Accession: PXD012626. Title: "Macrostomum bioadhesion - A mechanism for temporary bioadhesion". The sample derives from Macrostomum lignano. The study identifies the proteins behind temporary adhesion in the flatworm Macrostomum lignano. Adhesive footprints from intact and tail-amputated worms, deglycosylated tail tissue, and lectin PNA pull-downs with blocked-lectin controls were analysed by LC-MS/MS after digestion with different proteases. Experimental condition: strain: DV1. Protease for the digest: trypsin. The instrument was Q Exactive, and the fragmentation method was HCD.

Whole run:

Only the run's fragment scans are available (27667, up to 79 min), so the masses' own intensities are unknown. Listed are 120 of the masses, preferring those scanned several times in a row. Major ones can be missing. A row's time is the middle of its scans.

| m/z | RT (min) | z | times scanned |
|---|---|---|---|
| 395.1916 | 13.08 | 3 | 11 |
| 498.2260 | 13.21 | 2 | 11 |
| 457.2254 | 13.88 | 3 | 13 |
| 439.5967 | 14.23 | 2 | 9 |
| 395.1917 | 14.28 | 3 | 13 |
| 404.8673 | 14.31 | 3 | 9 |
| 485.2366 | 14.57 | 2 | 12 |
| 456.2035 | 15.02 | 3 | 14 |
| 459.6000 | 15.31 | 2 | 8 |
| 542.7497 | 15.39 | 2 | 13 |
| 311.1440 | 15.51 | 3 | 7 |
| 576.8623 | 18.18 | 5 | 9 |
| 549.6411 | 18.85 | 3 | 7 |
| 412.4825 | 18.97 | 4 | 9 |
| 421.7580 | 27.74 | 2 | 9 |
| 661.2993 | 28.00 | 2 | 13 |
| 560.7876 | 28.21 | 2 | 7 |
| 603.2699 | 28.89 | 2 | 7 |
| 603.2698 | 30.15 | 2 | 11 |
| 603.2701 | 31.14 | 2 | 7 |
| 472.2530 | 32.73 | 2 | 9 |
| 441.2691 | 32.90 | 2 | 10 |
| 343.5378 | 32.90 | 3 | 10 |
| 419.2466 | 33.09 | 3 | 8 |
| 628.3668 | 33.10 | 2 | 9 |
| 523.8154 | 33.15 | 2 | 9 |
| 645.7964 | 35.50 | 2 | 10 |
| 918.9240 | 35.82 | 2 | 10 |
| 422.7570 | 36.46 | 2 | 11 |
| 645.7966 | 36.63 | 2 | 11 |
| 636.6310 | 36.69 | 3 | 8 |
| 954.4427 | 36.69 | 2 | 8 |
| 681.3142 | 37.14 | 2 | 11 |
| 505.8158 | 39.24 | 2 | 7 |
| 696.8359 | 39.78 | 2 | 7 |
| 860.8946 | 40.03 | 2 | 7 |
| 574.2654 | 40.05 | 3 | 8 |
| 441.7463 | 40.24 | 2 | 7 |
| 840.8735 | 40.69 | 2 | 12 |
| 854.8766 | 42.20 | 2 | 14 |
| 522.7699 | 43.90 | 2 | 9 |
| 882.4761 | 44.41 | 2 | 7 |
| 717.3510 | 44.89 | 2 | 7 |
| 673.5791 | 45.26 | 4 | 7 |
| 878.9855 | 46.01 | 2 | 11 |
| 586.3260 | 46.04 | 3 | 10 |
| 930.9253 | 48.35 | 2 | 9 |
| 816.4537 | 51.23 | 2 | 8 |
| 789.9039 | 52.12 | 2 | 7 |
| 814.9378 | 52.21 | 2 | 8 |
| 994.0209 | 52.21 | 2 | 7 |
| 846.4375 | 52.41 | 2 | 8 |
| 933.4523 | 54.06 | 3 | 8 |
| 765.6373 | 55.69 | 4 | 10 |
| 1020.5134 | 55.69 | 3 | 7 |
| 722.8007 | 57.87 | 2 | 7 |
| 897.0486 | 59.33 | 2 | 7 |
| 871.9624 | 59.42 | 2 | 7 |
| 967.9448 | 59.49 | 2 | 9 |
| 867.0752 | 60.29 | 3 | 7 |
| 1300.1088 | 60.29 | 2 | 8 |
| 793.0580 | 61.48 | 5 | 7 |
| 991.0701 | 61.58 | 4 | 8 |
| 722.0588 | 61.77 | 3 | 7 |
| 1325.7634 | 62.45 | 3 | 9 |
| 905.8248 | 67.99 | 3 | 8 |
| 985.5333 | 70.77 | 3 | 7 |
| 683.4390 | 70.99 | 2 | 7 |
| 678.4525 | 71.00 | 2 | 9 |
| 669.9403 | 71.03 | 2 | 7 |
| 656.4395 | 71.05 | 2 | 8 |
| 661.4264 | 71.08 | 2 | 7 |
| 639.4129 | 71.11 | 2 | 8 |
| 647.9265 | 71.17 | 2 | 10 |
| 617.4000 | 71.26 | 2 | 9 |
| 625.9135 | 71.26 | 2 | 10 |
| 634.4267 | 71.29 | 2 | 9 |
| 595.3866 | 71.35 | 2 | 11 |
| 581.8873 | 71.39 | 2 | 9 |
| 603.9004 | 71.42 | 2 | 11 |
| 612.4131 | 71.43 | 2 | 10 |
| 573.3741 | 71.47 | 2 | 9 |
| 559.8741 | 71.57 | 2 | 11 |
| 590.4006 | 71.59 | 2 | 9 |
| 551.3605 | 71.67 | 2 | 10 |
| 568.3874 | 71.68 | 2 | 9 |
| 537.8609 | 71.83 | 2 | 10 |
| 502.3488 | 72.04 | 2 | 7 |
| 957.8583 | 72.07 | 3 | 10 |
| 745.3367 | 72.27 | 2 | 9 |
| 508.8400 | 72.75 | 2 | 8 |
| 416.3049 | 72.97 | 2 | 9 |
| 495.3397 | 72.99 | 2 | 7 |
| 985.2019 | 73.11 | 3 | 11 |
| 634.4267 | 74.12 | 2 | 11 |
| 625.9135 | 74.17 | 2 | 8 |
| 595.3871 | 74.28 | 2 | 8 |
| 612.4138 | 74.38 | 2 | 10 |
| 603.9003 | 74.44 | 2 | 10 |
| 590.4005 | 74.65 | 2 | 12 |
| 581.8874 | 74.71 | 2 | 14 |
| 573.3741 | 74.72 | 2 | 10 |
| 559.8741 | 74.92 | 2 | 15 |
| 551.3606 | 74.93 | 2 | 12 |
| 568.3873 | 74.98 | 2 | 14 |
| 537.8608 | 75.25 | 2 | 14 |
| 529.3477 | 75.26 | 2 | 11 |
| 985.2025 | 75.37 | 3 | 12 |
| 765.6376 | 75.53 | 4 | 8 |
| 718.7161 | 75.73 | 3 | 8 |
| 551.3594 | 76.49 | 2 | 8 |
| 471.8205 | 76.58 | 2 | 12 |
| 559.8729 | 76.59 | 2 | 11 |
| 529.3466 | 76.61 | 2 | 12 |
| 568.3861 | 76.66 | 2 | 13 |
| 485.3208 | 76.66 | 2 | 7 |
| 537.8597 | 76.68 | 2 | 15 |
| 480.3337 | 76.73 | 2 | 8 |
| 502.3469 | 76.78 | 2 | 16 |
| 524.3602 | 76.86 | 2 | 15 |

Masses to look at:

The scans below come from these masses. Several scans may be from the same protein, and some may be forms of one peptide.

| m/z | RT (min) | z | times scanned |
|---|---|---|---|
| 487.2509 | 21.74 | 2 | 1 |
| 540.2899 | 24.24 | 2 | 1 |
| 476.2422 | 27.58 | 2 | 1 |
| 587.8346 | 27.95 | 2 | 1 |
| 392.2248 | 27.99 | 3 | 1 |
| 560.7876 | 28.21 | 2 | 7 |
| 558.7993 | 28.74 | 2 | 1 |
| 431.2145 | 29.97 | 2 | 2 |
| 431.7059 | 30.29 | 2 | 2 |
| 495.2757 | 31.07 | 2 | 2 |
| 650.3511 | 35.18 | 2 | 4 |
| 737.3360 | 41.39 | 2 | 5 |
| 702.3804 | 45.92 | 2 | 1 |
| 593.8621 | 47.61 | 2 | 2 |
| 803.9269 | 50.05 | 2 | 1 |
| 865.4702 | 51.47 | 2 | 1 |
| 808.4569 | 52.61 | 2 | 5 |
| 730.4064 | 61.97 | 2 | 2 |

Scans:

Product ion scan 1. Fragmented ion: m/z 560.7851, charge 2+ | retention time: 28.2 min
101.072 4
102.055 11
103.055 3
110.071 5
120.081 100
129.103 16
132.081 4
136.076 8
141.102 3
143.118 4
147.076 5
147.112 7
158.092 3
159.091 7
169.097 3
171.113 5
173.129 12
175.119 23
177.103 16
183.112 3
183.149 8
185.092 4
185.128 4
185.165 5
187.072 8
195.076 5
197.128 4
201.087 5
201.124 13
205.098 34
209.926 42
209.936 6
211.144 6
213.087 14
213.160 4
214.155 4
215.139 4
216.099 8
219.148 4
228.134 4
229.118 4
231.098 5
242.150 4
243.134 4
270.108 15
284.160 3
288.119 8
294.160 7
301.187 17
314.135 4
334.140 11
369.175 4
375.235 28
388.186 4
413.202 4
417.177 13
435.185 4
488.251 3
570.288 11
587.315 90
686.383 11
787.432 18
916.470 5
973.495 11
Fragment ions: {"175.119": "y1", "375.235": "y3", "587.315": "y5", "294.160": "y5 2+", "686.383": "y6", "787.432": "y7", "916.470": "y8", "973.495": "y9", "205.098": "b2", "334.140": "b3", "435.185": "b4", "158.092": "y1-NH3", "570.288": "y5-NH3", "417.177": "b4-H2O", "177.103": "a2", "173.129": "internal-TV-CO", "183.112": "internal-TV-H2O", "185.092": "internal-PD-CO", "187.072": "internal-GE", "197.128": "internal-VP", "201.124": "internal-TV", "213.087": "internal-PD", "231.098": "internal-ET", "270.108": "internal-GET-H2O", "288.119": "internal-GET", "314.135": "internal-PDT", "413.202": "internal-TVPD", "102.055": "imm. E", "120.081": "imm. F"}
Potential peptides: {"FGETVPDTVR": "confident"}
From: Peptidyl-prolyl cis-trans isomerase (A0A1I8HYP9)

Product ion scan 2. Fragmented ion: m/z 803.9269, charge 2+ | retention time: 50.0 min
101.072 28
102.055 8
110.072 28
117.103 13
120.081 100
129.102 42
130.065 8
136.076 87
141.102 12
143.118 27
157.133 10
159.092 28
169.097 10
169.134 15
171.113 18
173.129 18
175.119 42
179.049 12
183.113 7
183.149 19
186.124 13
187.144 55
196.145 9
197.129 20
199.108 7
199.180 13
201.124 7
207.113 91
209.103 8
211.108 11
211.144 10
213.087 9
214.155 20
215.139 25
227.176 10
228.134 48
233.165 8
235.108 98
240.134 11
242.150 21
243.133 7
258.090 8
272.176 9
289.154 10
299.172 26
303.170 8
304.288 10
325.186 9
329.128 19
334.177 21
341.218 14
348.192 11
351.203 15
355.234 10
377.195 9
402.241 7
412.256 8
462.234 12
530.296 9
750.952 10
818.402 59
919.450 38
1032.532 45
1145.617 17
Fragment ions: {"175.119": "y1", "377.195": "y3", "818.402": "y7", "919.450": "y8", "1032.532": "y9", "1145.617": "y10", "235.108": "b2", "334.177": "b3", "462.234": "b4", "207.113": "a2", "299.172": "internal-AVQ", "329.128": "internal-PC[Carbamidomethyl]A", "341.218": "internal-VQL", "355.234": "internal-QLL", "412.256": "internal-AVQL", "101.072": "imm. Q", "136.076": "imm. Y"}
Potential peptides: {"YAVQLLTPC[Carbamidomethyl]AIMAR": "confident"}
From: RuvB-like helicase (BOX15_Mlig022910g5, A0A267FV70)

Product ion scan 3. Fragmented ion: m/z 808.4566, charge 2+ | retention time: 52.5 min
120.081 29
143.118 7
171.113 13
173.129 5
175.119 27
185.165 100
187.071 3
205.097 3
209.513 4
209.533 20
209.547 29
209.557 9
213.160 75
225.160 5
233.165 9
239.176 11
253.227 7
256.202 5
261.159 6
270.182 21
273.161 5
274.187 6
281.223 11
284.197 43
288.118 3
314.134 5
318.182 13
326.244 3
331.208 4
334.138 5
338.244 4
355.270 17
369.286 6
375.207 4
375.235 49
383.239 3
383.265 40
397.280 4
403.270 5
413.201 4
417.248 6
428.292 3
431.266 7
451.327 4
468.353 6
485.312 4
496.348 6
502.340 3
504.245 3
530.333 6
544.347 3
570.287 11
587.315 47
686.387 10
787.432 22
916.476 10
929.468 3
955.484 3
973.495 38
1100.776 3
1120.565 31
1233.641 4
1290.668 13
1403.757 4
Relative to scan 1, this peptide measures about 495.34 Da heavier. Shared peaks include that scan's y1, y3, y5, y6, y7, y8 and y9.
Fragment ions: {"175.119": "y1", "274.187": "y2", "375.235": "y3", "587.315": "y5", "686.387": "y6", "787.432": "y7", "916.476": "y8", "973.495": "y9", "1120.565": "y10", "1233.641": "y11", "1290.668": "y12", "1403.757": "y13", "213.160": "b2", "326.244": "b3", "383.265": "b4", "496.348": "b5", "570.287": "y5-NH3", "955.484": "y9-H2O", "185.165": "a2", "355.270": "a4", "468.353": "a5", "143.118": "internal-IG-CO", "171.113": "internal-IG", "187.071": "internal-GE", "205.097": "internal-FG", "233.165": "internal-LF-CO", "261.159": "internal-LF", "270.182": "internal-VIG", "284.197": "internal-IGL", "288.118": "internal-GET", "314.134": "internal-PDT", "318.182": "internal-GLF", "334.138": "internal-FGE", "413.201": "internal-TVPD", "431.266": "internal-IGLF", "120.081": "imm. F"}
Potential peptides: {"IVIGLFGETVPDTVR": "confident"}
From: Peptidyl-prolyl cis-trans isomerase (A0A1I8HYP9)

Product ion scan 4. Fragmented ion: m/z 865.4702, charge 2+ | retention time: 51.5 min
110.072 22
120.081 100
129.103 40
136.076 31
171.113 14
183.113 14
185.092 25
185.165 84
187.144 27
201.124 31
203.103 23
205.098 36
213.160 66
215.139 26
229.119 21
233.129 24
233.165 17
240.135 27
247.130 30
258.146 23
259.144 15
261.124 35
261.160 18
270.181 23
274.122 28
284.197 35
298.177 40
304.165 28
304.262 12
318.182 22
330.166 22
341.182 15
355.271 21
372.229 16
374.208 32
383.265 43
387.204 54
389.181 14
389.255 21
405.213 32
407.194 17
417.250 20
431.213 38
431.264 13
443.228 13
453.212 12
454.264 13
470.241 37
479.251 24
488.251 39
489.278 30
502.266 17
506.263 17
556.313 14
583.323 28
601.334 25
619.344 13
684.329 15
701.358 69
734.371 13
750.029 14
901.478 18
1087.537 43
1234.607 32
Relative to scan 3, this peptide measures about 114.03 Da heavier. Recurring here: scan 3's b2 and b4. Moved by the same mass: scan 3's y5 to 701.358 (y6 here), y7 to 901.478 (y8 here), y9 to 1087.537 (y10 here), y10 to 1234.607 (y11 here).
Fragment ions: {"489.278": "y4", "701.358": "y6", "901.478": "y8", "1087.537": "y10", "1234.607": "y11", "213.160": "b2", "383.265": "b4", "684.329": "y6-NH3", "185.165": "a2", "355.271": "a4", "270.181": "internal-VIG", "284.197": "internal-IGL", "298.177": "internal-TVP", "318.182": "internal-GLF", "330.166": "internal-ETV", "431.264": "internal-IGLF", "120.081": "imm. F"}
Potential peptides: {"IVIGLFGETVPDTVRN": "fairly confident"}
From: Peptidyl-prolyl cis-trans isomerase (A0A1I8HYP9)

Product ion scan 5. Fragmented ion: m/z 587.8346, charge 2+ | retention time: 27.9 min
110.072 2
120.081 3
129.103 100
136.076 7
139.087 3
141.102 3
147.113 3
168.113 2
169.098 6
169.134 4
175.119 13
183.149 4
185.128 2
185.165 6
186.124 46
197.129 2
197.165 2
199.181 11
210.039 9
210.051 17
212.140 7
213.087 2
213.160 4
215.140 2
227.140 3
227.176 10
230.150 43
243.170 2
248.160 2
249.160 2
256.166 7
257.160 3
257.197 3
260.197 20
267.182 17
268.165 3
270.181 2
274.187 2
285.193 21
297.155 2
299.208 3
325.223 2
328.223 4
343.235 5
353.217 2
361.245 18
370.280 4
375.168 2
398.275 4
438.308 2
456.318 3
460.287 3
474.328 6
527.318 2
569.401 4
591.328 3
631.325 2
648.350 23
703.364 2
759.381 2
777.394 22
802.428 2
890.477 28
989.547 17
Fragment ions: {"175.119": "y1", "274.187": "y2", "460.287": "y4", "591.328": "y5", "648.350": "y6", "777.394": "y7", "890.477": "y8", "989.547": "y9", "186.124": "b2", "285.193": "b3", "398.275": "b4", "527.318": "b5", "257.160": "y2-NH3", "631.325": "y6-NH3", "759.381": "y7-H2O", "168.113": "b2-H2O", "169.098": "b2-NH3", "267.182": "b3-H2O", "268.165": "b3-NH3", "257.197": "a3", "370.280": "a4", "375.168": "internal-GMSV"}
Potential peptides: {"GKVLEGMSVVR": "confident"}
From: Peptidyl-prolyl cis-trans isomerase (A0A1I8HYP9)

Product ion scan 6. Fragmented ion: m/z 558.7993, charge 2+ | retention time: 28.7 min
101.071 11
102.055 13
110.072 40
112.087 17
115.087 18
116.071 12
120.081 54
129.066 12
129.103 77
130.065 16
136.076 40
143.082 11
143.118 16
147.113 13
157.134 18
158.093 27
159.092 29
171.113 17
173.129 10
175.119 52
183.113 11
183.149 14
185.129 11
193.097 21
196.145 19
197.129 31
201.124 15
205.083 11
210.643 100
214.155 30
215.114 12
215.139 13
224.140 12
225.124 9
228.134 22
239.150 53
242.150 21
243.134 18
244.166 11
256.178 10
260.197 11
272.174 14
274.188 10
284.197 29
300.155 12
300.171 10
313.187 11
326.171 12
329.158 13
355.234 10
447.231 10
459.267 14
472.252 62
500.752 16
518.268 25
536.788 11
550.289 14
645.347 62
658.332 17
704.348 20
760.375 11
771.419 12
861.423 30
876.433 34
Fragment ions: {"175.119": "y1", "459.267": "y4", "645.347": "y5", "760.375": "y6", "861.423": "y7", "256.178": "b2", "472.252": "b4", "658.332": "b5", "771.419": "b6", "158.093": "y1-NH3", "215.114": "y2-NH3", "329.158": "y3-NH3", "500.752": "y8-NH3 2+", "239.150": "b2-NH3", "550.289": "prec-NH3 2+", "112.087": "imm. R-NH3", "159.092": "imm. W"}
Potential peptides: {"VRTDWLNGR": "confident"}
From: Peptidyl-prolyl cis-trans isomerase (A0A1I8HYP9)

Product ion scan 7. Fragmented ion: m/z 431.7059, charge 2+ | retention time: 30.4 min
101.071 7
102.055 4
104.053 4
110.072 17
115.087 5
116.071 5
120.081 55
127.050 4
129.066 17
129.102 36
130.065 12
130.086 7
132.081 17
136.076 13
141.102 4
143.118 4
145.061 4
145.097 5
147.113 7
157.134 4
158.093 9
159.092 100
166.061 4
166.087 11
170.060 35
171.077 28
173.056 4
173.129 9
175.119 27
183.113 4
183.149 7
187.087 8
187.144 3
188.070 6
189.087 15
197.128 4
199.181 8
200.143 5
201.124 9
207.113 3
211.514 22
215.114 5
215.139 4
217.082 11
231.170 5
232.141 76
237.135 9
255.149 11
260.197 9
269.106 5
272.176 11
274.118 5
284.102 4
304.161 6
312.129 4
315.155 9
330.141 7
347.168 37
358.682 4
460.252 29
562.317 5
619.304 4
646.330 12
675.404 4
Fragment ions: {"175.119": "y1", "232.141": "y2", "347.168": "y3", "460.252": "y4", "646.330": "y5", "217.082": "b2", "158.093": "y1-NH3", "215.114": "y2-NH3", "330.141": "y3-NH3", "315.155": "y5-NH3 2+", "189.087": "a2", "145.061": "internal-N[Deamidated]G-CO", "173.056": "internal-N[Deamidated]G", "159.092": "imm. W"}
Potential peptides: {"TDWLN[Deamidated]GR": "confident"}
From: Peptidyl-prolyl cis-trans isomerase (A0A1I8HYP9)

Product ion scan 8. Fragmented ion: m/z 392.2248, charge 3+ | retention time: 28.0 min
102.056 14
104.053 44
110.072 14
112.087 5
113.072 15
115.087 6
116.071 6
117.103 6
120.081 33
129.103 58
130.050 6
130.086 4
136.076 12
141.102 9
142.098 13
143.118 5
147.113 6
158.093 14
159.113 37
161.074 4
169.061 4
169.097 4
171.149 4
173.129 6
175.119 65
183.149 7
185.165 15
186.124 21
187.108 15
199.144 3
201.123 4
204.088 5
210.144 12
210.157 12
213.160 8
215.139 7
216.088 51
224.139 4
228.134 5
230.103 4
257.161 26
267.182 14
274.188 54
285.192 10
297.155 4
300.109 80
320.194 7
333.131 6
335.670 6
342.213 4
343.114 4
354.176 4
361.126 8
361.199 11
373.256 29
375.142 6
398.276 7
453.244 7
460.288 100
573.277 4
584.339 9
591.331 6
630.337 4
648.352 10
The same neutral mass as scan 5, in a different charge state and at about the same time. Shared peaks include that scan's b2, b3, b4, y1, y2, y4, y5 and y6.
Fragment ions: {"175.119": "y1", "274.188": "y2", "373.256": "y3", "460.288": "y4", "591.331": "y5", "648.352": "y6", "186.124": "b2", "285.192": "b3", "398.276": "b4", "584.339": "b6", "158.093": "y1-NH3", "257.161": "y2-NH3", "630.337": "y6-H2O", "169.097": "b2-NH3", "267.182": "b3-H2O", "159.113": "internal-SV-CO", "171.149": "internal-VV-CO", "185.165": "internal-VL-CO", "187.108": "internal-SV", "199.144": "internal-VV", "213.160": "internal-VL", "102.056": "imm. E", "104.053": "imm. M", "112.087": "imm. R-NH3"}
Potential peptides: {"GKVLEGMSVVR": "confident"}
From: Peptidyl-prolyl cis-trans isomerase (A0A1I8HYP9)

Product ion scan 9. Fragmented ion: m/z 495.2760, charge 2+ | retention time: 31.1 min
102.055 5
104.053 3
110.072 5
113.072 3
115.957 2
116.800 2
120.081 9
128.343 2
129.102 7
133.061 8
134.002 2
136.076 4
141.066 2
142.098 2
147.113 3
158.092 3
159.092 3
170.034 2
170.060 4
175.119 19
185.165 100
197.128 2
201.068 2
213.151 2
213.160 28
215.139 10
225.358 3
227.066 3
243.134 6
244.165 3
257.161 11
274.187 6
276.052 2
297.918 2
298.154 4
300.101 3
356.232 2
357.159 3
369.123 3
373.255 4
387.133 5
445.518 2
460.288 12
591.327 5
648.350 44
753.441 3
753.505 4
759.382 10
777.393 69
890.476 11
Relative to scan 8, the neutral mass is about 185.12 Da lighter. Shared peaks include scan 8's y1, y2, y3, y4, y5 and y6. Shifted by that mass: scan 8's b4 to 213.160 (b2 here).
Fragment ions: {"175.119": "y1", "274.187": "y2", "373.255": "y3", "460.288": "y4", "591.327": "y5", "648.350": "y6", "777.393": "y7", "890.476": "y8", "213.160": "b2", "158.092": "y1-NH3", "257.161": "y2-NH3", "356.232": "y3-NH3", "759.382": "y7-H2O", "185.165": "a2", "215.139": "internal-LE-CO", "243.134": "internal-LE", "102.055": "imm. E", "104.053": "imm. M"}
Potential peptides: {"VLEGMSVVR": "confident"}
From: Peptidyl-prolyl cis-trans isomerase (A0A1I8HYP9)

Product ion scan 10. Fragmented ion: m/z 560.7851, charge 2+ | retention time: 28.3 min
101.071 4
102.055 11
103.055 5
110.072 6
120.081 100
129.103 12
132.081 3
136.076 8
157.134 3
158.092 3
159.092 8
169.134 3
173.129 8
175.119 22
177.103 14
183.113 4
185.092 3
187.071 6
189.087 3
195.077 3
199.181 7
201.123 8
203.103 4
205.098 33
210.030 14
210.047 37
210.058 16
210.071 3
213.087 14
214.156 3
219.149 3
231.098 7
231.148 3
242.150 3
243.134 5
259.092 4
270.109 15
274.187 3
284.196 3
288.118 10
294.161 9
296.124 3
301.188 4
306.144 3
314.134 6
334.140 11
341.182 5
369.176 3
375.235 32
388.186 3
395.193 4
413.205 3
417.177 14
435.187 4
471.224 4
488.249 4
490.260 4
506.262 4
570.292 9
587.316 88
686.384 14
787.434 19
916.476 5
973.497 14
The same precursor as scan 1 and at about the same time. Shared peaks include scan 1's y1, y3, y5, y5 2+, y6, y7, y8 and y9.
Fragment ions: {"175.119": "y1", "274.187": "y2", "375.235": "y3", "490.260": "y4", "587.316": "y5", "294.161": "y5 2+", "686.384": "y6", "787.434": "y7", "916.476": "y8", "973.497": "y9", "205.098": "b2", "334.140": "b3", "435.187": "b4", "158.092": "y1-NH3", "570.292": "y5-NH3", "417.177": "b4-H2O", "177.103": "a2", "306.144": "a3", "173.129": "internal-TV-CO", "183.113": "internal-TV-H2O", "185.092": "internal-PD-CO", "187.071": "internal-GE", "201.123": "internal-TV", "203.103": "internal-ET-CO", "213.087": "internal-PD", "231.098": "internal-ET", "270.109": "internal-GET-H2O", "288.118": "internal-GET", "296.124": "internal-PDT-H2O", "314.134": "internal-PDT", "413.205": "internal-TVPD", "102.055": "imm. E", "120.081": "imm. F"}
Potential peptides: {"FGETVPDTVR": "confident"}
From: Peptidyl-prolyl cis-trans isomerase (A0A1I8HYP9)

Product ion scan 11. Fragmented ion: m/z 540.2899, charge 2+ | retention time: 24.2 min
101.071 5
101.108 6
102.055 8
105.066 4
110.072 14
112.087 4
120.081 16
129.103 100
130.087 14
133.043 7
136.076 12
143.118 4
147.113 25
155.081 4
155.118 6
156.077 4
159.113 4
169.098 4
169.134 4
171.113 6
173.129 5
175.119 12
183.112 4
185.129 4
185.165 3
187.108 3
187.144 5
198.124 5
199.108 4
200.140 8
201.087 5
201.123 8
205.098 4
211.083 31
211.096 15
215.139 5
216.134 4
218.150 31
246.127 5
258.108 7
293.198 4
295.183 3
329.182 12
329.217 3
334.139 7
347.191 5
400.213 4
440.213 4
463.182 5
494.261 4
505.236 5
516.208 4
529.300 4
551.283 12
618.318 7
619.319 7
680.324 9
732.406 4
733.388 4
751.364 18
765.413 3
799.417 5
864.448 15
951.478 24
Fragment ions: {"147.113": "y1", "218.150": "y2", "347.191": "y3", "494.261": "y4", "551.283": "y5", "680.324": "y6", "751.364": "y7", "864.448": "y8", "951.478": "y9", "216.134": "b2", "329.217": "b3", "529.300": "b5", "733.388": "b7", "129.103": "y1-H2O", "130.087": "y1-NH3", "200.140": "y2-H2O", "201.123": "y2-NH3", "329.182": "y3-H2O", "198.124": "b2-H2O", "199.108": "b2-NH3", "101.108": "a1", "258.108": "internal-AEG", "334.139": "internal-EGF", "463.182": "internal-EGFE", "102.055": "imm. E", "120.081": "imm. F"}
Potential peptides: {"KSLAEGFEAK": "confident"}
From: Peptidyl-prolyl cis-trans isomerase (A0A1I8HYP9)

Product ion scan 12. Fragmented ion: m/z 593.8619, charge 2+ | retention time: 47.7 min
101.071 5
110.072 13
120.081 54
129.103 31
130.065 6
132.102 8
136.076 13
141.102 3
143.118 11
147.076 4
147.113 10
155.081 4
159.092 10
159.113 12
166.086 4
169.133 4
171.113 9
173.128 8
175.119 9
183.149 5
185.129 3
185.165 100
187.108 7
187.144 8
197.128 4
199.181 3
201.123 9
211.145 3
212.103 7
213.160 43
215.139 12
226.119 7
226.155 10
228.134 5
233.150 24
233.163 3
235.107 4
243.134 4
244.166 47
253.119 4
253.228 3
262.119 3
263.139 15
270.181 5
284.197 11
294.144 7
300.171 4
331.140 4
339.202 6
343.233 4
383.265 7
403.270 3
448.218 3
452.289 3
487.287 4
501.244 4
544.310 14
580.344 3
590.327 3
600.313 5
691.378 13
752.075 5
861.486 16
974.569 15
Fragment ions: {"147.113": "y1", "244.166": "y2", "343.233": "y3", "487.287": "y5", "544.310": "y6", "691.378": "y7", "861.486": "y9", "974.569": "y10", "213.160": "b2", "383.265": "b4", "129.103": "y1-H2O", "226.155": "y2-H2O", "185.165": "a2", "143.118": "internal-IG-CO", "159.113": "internal-SV-CO", "169.133": "internal-VP-CO", "171.113": "internal-IG", "187.108": "internal-SV", "197.128": "internal-VP", "262.119": "internal-FGG", "270.181": "internal-VIG", "284.197": "internal-IGL", "120.081": "imm. F"}
Potential peptides: {"IVIGLFGGSVPK": "confident"}
From: a variant or close relative of Peptidyl-prolyl cis-trans isomerase (A0A1I8HYP9)

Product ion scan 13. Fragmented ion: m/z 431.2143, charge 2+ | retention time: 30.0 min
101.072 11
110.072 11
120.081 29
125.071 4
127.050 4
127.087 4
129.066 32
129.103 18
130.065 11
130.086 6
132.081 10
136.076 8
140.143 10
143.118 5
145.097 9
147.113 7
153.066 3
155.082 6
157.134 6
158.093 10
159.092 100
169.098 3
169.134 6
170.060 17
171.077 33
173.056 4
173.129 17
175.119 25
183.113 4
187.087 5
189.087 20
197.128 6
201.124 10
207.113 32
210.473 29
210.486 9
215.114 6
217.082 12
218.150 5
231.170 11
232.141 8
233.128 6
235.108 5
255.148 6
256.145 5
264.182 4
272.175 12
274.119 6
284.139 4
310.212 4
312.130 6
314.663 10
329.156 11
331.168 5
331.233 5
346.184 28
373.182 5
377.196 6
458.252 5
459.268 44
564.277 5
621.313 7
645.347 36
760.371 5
Compared with scan 7, this peptide measures about 0.98 Da lighter. The peaks in common include scan 7's b2, y1 and y2. Moved by the same mass: that scan's y3 to 346.184, y4 to 459.268, y5 to 645.347.
Fragment ions: {"175.119": "y1", "232.141": "y2", "346.184": "y3", "459.268": "y4", "645.347": "y5", "760.371": "y6", "217.082": "b2", "158.093": "y1-NH3", "215.114": "y2-NH3", "329.156": "y3-NH3", "314.663": "y5-NH3 2+", "189.087": "a2", "159.092": "imm. W"}
Potential peptides: {"TDWLNGR": "confident"}
From: Peptidyl-prolyl cis-trans isomerase (A0A1I8HYP9)

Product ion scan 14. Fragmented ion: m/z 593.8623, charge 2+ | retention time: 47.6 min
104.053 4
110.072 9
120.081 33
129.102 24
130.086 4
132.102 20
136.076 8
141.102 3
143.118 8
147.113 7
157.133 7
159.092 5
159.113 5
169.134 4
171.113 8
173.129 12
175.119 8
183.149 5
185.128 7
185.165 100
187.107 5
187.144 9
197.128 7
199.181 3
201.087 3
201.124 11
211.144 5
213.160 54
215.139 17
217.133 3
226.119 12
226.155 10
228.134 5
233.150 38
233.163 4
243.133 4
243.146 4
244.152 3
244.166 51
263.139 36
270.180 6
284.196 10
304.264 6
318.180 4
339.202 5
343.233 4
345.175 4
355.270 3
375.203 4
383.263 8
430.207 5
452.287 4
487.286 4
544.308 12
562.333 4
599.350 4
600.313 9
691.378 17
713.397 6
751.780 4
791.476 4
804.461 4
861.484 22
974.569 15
Same precursor as scan 12 and at about the same time. The peaks in common include scan 12's y1, y2, y3, y5, y6, y7, y9 and y10.
Fragment ions: {"147.113": "y1", "244.166": "y2", "343.233": "y3", "487.286": "y5", "544.308": "y6", "691.378": "y7", "804.461": "y8", "861.484": "y9", "974.569": "y10", "213.160": "b2", "383.263": "b4", "129.102": "y1-H2O", "130.086": "y1-NH3", "226.155": "y2-H2O", "185.165": "a2", "355.270": "a4", "143.118": "internal-IG-CO", "159.113": "internal-SV-CO", "169.134": "internal-VP-CO", "171.113": "internal-IG", "187.107": "internal-SV", "197.128": "internal-VP", "270.180": "internal-VIG", "284.196": "internal-IGL", "318.180": "internal-GLF", "375.203": "internal-GLFG", "120.081": "imm. F"}
Potential peptides: {"IVIGLFGGSVPK": "confident"}
From: a variant or close relative of Peptidyl-prolyl cis-trans isomerase (A0A1I8HYP9)

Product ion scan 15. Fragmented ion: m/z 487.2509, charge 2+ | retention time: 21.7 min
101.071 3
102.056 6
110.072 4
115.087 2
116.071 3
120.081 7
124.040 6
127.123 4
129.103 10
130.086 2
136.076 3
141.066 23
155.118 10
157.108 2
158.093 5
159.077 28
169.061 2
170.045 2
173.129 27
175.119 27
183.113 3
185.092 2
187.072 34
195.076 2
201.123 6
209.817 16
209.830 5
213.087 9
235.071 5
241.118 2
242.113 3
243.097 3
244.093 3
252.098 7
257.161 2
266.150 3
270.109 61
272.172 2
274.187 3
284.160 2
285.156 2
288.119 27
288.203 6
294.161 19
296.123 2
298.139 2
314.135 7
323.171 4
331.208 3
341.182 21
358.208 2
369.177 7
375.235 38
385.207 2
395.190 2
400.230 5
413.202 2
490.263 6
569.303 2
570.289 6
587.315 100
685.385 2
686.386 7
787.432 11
Against scan 1, this peptide measures about 147.07 Da lighter. The peaks in common include scan 1's y1, y3, y5, y5 2+, y6 and y7. Shifted by that mass: scan 1's b3 to 187.072 (b2 here), b4 to 288.119 (b3 here).
Fragment ions: {"175.119": "y1", "274.187": "y2", "375.235": "y3", "490.263": "y4", "587.315": "y5", "294.161": "y5 2+", "686.386": "y6", "787.432": "y7", "187.072": "b2", "288.119": "b3", "157.108": "y1-H2O", "158.093": "y1-NH3", "257.161": "y2-NH3", "358.208": "y3-NH3", "569.303": "y5-H2O", "570.289": "y5-NH3", "285.156": "y5-H2O 2+", "169.061": "b2-H2O", "270.109": "b3-H2O", "369.177": "b4-H2O", "159.077": "a2", "173.129": "internal-TV-CO", "183.113": "internal-TV-H2O", "185.092": "internal-PD-CO", "201.123": "internal-TV", "213.087": "internal-PD", "296.123": "internal-PDT-H2O", "314.135": "internal-PDT", "413.202": "internal-TVPD", "102.056": "imm. E"}
Potential peptides: {"GETVPDTVR": "confident"}
From: Peptidyl-prolyl cis-trans isomerase (A0A1I8HYP9)

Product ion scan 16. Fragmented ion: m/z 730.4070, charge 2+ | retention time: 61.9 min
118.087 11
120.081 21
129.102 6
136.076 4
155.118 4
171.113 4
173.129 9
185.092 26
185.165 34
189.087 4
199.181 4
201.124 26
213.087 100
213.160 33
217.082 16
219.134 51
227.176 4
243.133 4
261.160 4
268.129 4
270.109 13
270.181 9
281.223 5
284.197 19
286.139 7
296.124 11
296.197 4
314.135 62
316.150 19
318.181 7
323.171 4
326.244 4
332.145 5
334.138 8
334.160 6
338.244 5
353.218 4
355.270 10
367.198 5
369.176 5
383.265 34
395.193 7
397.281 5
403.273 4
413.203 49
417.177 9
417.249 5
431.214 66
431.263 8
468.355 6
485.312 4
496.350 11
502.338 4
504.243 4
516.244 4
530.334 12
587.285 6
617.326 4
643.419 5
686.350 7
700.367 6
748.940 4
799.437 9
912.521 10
Relative to scan 3, the neutral mass is about 156.10 Da lighter. Recurring here: scan 3's b2, b3, b4 and b5. Shifted by that mass: that scan's y2 to 118.087 (y1 here), y3 to 219.134 (y2 here), y5 to 431.214 (y4 here).
Fragment ions: {"118.087": "y1", "219.134": "y2", "334.160": "y3", "431.214": "y4", "213.160": "b2", "326.244": "b3", "383.265": "b4", "496.350": "b5", "643.419": "b6", "201.124": "y2-H2O", "316.150": "y3-H2O", "413.203": "y4-H2O", "912.521": "b9-H2O", "185.165": "a2", "355.270": "a4", "468.355": "a5", "171.113": "internal-IG", "185.092": "internal-PD-CO", "189.087": "internal-DT-CO", "213.087": "internal-PD", "217.082": "internal-DT", "261.160": "internal-LF", "270.181": "internal-VIG", "284.197": "internal-IGL", "296.124": "internal-PDT-H2O", "314.135": "internal-PDT", "318.181": "internal-GLF", "334.138": "internal-FGE", "431.263": "internal-IGLF", "120.081": "imm. F"}
Potential peptides: {"IVIGLFGETVPDTV": "confident"}
From: Peptidyl-prolyl cis-trans isomerase (A0A1I8HYP9)

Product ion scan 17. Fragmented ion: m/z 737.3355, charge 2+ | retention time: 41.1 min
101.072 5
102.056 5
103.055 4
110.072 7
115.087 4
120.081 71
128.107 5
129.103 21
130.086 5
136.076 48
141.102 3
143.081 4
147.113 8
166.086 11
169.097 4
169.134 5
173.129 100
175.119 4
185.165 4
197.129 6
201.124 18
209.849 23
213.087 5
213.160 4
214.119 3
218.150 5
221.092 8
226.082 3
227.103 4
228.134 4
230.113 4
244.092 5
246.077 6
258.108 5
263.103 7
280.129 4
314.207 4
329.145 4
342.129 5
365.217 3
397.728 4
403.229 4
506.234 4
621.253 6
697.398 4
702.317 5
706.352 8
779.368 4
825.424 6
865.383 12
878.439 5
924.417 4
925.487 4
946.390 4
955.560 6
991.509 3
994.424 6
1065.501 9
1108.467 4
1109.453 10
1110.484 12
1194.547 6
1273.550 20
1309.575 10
Fragment ions: {"166.086": "y1", "280.129": "y2", "621.253": "y5", "924.417": "y7", "1110.484": "y9", "1273.550": "y10", "201.124": "b2", "706.352": "b6", "1065.501": "b9", "1194.547": "b10", "263.103": "y2-NH3", "173.129": "a2", "213.087": "internal-PD", "221.092": "internal-YG", "226.082": "internal-EN-H2O", "244.092": "internal-EN", "342.129": "internal-PDE", "506.234": "internal-YGER", "102.056": "imm. E", "120.081": "imm. F", "136.076": "imm. Y"}
Potential peptides: {"SIYGERFPDENF": "confident"}
From: Peptidyl-prolyl cis-trans isomerase (A0A1I8HYP9)

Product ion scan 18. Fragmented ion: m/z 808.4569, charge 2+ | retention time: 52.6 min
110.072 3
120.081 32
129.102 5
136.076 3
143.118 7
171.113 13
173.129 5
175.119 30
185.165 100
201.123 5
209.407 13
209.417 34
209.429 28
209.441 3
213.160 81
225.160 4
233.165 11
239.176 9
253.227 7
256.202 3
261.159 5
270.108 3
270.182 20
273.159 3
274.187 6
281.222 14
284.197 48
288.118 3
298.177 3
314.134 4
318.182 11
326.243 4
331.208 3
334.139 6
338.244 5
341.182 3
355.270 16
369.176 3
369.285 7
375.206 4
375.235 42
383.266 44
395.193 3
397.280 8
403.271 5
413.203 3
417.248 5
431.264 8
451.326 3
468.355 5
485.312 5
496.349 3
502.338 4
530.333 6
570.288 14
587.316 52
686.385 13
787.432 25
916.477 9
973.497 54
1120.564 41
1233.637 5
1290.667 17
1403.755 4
The same precursor as scan 3 and at about the same time. Shared peaks include that scan's y5, y6, y7, y8, y9, y10, y12 and y13.
Fragment ions: {"175.119": "y1", "274.187": "y2", "375.235": "y3", "587.316": "y5", "686.385": "y6", "787.432": "y7", "916.477": "y8", "973.497": "y9", "1120.564": "y10", "1290.667": "y12", "1403.755": "y13", "213.160": "b2", "326.243": "b3", "383.266": "b4", "496.349": "b5", "570.288": "y5-NH3", "185.165": "a2", "355.270": "a4", "468.355": "a5", "143.118": "internal-IG-CO", "171.113": "internal-IG", "173.129": "internal-TV-CO", "201.123": "internal-TV", "233.165": "internal-LF-CO", "261.159": "internal-LF", "270.108": "internal-GET-H2O", "270.182": "internal-VIG", "284.197": "internal-IGL", "288.118": "internal-GET", "298.177": "internal-TVP", "314.134": "internal-PDT", "318.182": "internal-GLF", "334.139": "internal-FGE", "375.206": "internal-GLFG", "413.203": "internal-TVPD", "431.264": "internal-IGLF", "120.081": "imm. F"}
Potential peptides: {"IVIGLFGETVPDTVR": "confident"}
From: Peptidyl-prolyl cis-trans isomerase (A0A1I8HYP9)

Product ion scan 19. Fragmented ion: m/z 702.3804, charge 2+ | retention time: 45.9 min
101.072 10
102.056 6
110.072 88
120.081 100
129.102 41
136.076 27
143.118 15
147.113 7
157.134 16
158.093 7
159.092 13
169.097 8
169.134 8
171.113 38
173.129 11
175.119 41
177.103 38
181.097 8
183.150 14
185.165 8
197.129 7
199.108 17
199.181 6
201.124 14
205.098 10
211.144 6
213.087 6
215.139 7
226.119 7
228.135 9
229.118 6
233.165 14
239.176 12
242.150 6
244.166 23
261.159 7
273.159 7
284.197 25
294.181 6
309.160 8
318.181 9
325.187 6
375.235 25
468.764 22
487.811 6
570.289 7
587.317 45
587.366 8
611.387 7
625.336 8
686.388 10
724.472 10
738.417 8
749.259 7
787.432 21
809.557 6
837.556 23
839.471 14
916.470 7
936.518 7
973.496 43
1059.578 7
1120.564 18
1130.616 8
Relative to scan 3, the neutral mass is about 212.15 Da lighter. The peaks in common include scan 3's y1, y3, y5, y6, y7, y8, y9 and y10. Shifted by that mass: that scan's b4 to 171.113 (b2 here), b5 to 284.197 (b3 here).
Fragment ions: {"175.119": "y1", "375.235": "y3", "587.317": "y5", "686.388": "y6", "787.432": "y7", "916.470": "y8", "973.496": "y9", "1120.564": "y10", "171.113": "b2", "284.197": "b3", "158.093": "y1-NH3", "570.289": "y5-NH3", "143.118": "a2", "318.181": "internal-GLF", "102.056": "imm. E", "120.081": "imm. F"}
Potential peptides: {"IGLFGETVPDTVR": "confident"}
From: Peptidyl-prolyl cis-trans isomerase (A0A1I8HYP9)

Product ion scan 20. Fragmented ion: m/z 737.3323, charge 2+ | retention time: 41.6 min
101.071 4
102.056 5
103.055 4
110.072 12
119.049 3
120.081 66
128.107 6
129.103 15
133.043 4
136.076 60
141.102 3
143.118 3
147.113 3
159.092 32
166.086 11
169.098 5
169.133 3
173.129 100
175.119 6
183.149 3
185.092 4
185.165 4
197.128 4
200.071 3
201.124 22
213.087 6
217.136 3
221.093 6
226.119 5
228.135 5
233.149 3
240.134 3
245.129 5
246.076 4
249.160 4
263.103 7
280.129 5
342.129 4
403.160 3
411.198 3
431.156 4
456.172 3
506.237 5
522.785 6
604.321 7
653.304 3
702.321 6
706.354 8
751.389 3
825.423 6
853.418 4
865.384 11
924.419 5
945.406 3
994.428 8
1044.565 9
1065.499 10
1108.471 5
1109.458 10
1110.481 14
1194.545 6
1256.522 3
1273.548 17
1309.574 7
Same precursor as scan 17. The peaks in common include scan 17's b6, b9, b10, y1, y2, y7, y9 and y10.
Fragment ions: {"166.086": "y1", "280.129": "y2", "924.419": "y7", "1110.481": "y9", "1273.548": "y10", "201.124": "b2", "706.354": "b6", "853.418": "b7", "1065.499": "b9", "1194.545": "b10", "263.103": "y2-NH3", "1256.522": "y10-NH3", "173.129": "a2", "825.423": "a7", "185.092": "internal-PD-CO", "213.087": "internal-PD", "221.093": "internal-YG", "245.129": "internal-FP", "342.129": "internal-PDE", "456.172": "internal-PDEN", "506.237": "internal-YGER", "102.056": "imm. E", "120.081": "imm. F", "136.076": "imm. Y"}
Potential peptides: {"SIYGERFPDENF": "confident"}
From: Peptidyl-prolyl cis-trans isomerase (A0A1I8HYP9)

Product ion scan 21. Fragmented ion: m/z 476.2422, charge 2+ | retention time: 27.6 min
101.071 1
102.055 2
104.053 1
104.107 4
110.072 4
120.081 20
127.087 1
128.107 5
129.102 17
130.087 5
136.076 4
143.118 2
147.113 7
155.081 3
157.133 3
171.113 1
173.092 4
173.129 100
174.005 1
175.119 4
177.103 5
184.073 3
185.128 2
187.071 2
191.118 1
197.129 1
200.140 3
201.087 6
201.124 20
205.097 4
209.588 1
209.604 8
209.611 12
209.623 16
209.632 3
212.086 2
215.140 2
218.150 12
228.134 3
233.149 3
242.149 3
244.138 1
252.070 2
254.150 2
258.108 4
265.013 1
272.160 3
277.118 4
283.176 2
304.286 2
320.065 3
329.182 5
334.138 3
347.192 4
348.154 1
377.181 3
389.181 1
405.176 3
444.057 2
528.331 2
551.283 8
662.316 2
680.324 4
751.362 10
Relative to scan 11, this peptide measures about 128.10 Da lighter. Recurring here: that scan's y1, y2, y3, y5, y6 and y7. Moved by the same mass: scan 11's b3 to 201.124 (b2 here).
Fragment ions: {"147.113": "y1", "218.150": "y2", "347.192": "y3", "551.283": "y5", "680.324": "y6", "751.362": "y7", "201.124": "b2", "272.160": "b3", "129.102": "y1-H2O", "130.087": "y1-NH3", "200.140": "y2-H2O", "329.182": "y3-H2O", "662.316": "y6-H2O", "254.150": "b3-H2O", "173.129": "a2", "157.133": "internal-LA-CO", "173.092": "internal-AE-CO", "177.103": "internal-GF-CO", "185.128": "internal-LA", "187.071": "internal-EG", "201.087": "internal-AE", "205.097": "internal-GF", "258.108": "internal-AEG", "277.118": "internal-FE", "334.138": "internal-EGF", "348.154": "internal-FEA", "405.176": "internal-AEGF", "102.055": "imm. E", "120.081": "imm. F"}
Potential peptides: {"SLAEGFEAK": "confident"}
From: Peptidyl-prolyl cis-trans isomerase (A0A1I8HYP9)

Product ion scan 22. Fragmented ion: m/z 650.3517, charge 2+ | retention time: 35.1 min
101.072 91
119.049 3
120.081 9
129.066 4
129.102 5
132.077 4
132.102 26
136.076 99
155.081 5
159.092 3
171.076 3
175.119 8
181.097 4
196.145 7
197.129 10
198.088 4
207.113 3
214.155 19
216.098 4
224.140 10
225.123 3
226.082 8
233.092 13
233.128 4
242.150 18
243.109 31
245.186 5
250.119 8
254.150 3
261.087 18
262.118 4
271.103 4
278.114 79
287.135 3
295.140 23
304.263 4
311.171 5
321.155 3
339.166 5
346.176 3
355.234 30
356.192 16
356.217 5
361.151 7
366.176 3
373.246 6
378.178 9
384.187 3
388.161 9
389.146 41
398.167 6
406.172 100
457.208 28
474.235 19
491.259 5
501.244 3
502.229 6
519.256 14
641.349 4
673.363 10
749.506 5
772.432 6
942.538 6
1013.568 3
Fragment ions: {"175.119": "y1", "673.363": "y6", "772.432": "y7", "942.538": "y9", "1013.568": "y10", "216.098": "b2", "287.135": "b3", "198.088": "b2-H2O", "398.167": "b5-NH3", "101.072": "a1", "641.349": "prec-H2O 2+"}
Potential peptides: {"QSAAGLVGQELAR": "fairly confident"}
From: RuvB-like helicase (BOX15_Mlig022910g5, A0A267FV70)

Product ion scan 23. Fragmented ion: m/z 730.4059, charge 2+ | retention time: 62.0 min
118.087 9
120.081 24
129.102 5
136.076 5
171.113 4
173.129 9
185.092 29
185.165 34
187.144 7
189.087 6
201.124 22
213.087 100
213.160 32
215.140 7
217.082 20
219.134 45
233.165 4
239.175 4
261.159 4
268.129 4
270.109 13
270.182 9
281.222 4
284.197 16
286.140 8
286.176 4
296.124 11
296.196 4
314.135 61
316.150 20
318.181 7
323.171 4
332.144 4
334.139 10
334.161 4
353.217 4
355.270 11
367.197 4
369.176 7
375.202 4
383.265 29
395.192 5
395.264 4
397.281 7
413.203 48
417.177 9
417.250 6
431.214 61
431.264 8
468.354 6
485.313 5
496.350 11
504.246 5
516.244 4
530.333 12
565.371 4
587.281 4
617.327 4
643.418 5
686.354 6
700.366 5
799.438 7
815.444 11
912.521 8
The same precursor as scan 16 and at about the same time. Recurring here: that scan's b2, b4, b5, b6, y1, y2, y3 and y4.
Fragment ions: {"118.087": "y1", "219.134": "y2", "334.161": "y3", "431.214": "y4", "213.160": "b2", "383.265": "b4", "496.350": "b5", "643.418": "b6", "201.124": "y2-H2O", "316.150": "y3-H2O", "413.203": "y4-H2O", "912.521": "b9-H2O", "185.165": "a2", "355.270": "a4", "468.354": "a5", "171.113": "internal-IG", "185.092": "internal-PD-CO", "189.087": "internal-DT-CO", "213.087": "internal-PD", "217.082": "internal-DT", "233.165": "internal-LF-CO", "261.159": "internal-LF", "270.182": "internal-VIG", "284.197": "internal-IGL", "296.124": "internal-PDT-H2O", "314.135": "internal-PDT", "318.181": "internal-GLF", "334.139": "internal-FGE", "375.202": "internal-GLFG", "431.264": "internal-IGLF", "120.081": "imm. F"}
Potential peptides: {"IVIGLFGETVPDTV": "confident"}
From: Peptidyl-prolyl cis-trans isomerase (A0A1I8HYP9)

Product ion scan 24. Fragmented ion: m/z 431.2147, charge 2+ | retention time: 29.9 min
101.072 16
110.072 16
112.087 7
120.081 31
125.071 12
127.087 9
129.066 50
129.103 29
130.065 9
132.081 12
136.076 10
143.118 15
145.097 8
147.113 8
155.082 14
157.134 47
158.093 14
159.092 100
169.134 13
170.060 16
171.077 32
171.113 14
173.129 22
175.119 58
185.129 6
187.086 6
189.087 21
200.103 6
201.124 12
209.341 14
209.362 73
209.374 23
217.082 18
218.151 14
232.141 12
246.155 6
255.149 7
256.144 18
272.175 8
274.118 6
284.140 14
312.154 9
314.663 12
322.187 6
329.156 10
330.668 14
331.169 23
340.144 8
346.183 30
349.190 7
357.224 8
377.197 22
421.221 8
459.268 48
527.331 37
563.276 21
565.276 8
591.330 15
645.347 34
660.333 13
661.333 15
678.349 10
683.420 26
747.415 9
The same precursor as scan 13 and at about the same time. Recurring here: that scan's b2, y1, y2, y3, y4 and y5.
Fragment ions: {"175.119": "y1", "232.141": "y2", "346.183": "y3", "459.268": "y4", "645.347": "y5", "217.082": "b2", "158.093": "y1-NH3", "329.156": "y3-NH3", "314.663": "y5-NH3 2+", "189.087": "a2", "112.087": "imm. R-NH3", "159.092": "imm. W"}
Potential peptides: {"TDWLNGR": "confident"}
From: Peptidyl-prolyl cis-trans isomerase (A0A1I8HYP9)

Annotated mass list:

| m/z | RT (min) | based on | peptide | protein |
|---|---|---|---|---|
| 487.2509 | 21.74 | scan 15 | GETVPDTVR | Peptidyl-prolyl cis-trans isomerase (A0A1I8HYP9) |
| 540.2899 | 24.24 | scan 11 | KSLAEGFEAK | Peptidyl-prolyl cis-trans isomerase (A0A1I8HYP9) |
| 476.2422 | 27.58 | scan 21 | SLAEGFEAK | Peptidyl-prolyl cis-trans isomerase (A0A1I8HYP9) |
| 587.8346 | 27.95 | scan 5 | GKVLEGMSVVR | Peptidyl-prolyl cis-trans isomerase (A0A1I8HYP9) |
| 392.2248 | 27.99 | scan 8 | GKVLEGMSVVR | Peptidyl-prolyl cis-trans isomerase (A0A1I8HYP9) |
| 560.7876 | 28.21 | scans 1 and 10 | FGETVPDTVR | Peptidyl-prolyl cis-trans isomerase (A0A1I8HYP9) |
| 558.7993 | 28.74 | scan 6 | VRTDWLNGR | Peptidyl-prolyl cis-trans isomerase (A0A1I8HYP9) |
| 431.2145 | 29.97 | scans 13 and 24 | TDWLNGR | Peptidyl-prolyl cis-trans isomerase (A0A1I8HYP9) |
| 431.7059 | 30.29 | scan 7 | TDWLN[Deamidated]GR | Peptidyl-prolyl cis-trans isomerase (A0A1I8HYP9) |
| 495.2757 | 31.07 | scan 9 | VLEGMSVVR | Peptidyl-prolyl cis-trans isomerase (A0A1I8HYP9) |
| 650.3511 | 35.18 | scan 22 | QSAAGLVGQELAR | RuvB-like helicase (A0A267FV70) |
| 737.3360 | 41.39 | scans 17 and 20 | SIYGERFPDENF | Peptidyl-prolyl cis-trans isomerase (A0A1I8HYP9) |
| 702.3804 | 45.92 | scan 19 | IGLFGETVPDTVR | Peptidyl-prolyl cis-trans isomerase (A0A1I8HYP9) |
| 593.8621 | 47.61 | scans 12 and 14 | IVIGLFGGSVPK | a variant or close relative of Peptidyl-prolyl cis-trans isomerase (A0A1I8HYP9) |
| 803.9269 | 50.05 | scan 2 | YAVQLLTPC[Carbamidomethyl]AIMAR | RuvB-like helicase (A0A267FV70) |
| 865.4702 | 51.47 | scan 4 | IVIGLFGETVPDTVRN | Peptidyl-prolyl cis-trans isomerase (A0A1I8HYP9) |
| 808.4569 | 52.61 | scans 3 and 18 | IVIGLFGETVPDTVR | Peptidyl-prolyl cis-trans isomerase (A0A1I8HYP9) |
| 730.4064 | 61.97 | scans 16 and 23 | IVIGLFGETVPDTV | Peptidyl-prolyl cis-trans isomerase (A0A1I8HYP9) |

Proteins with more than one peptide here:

- Scans 1, 3, 4, 5, 6, 7, 8, 9, 10, 11, 12, 13, 14, 15, 16, 17, 18, 19, 20, 21, 23 and 24: 14 peptides of Peptidyl-prolyl cis-trans isomerase (A0A1I8HYP9) or of its close relatives.
- Scans 2 and 22: 2 peptides of RuvB-like helicase (BOX15_Mlig022910g5, A0A267FV70). These scans cover residues 37-49 and 408-421 of its 460 residues.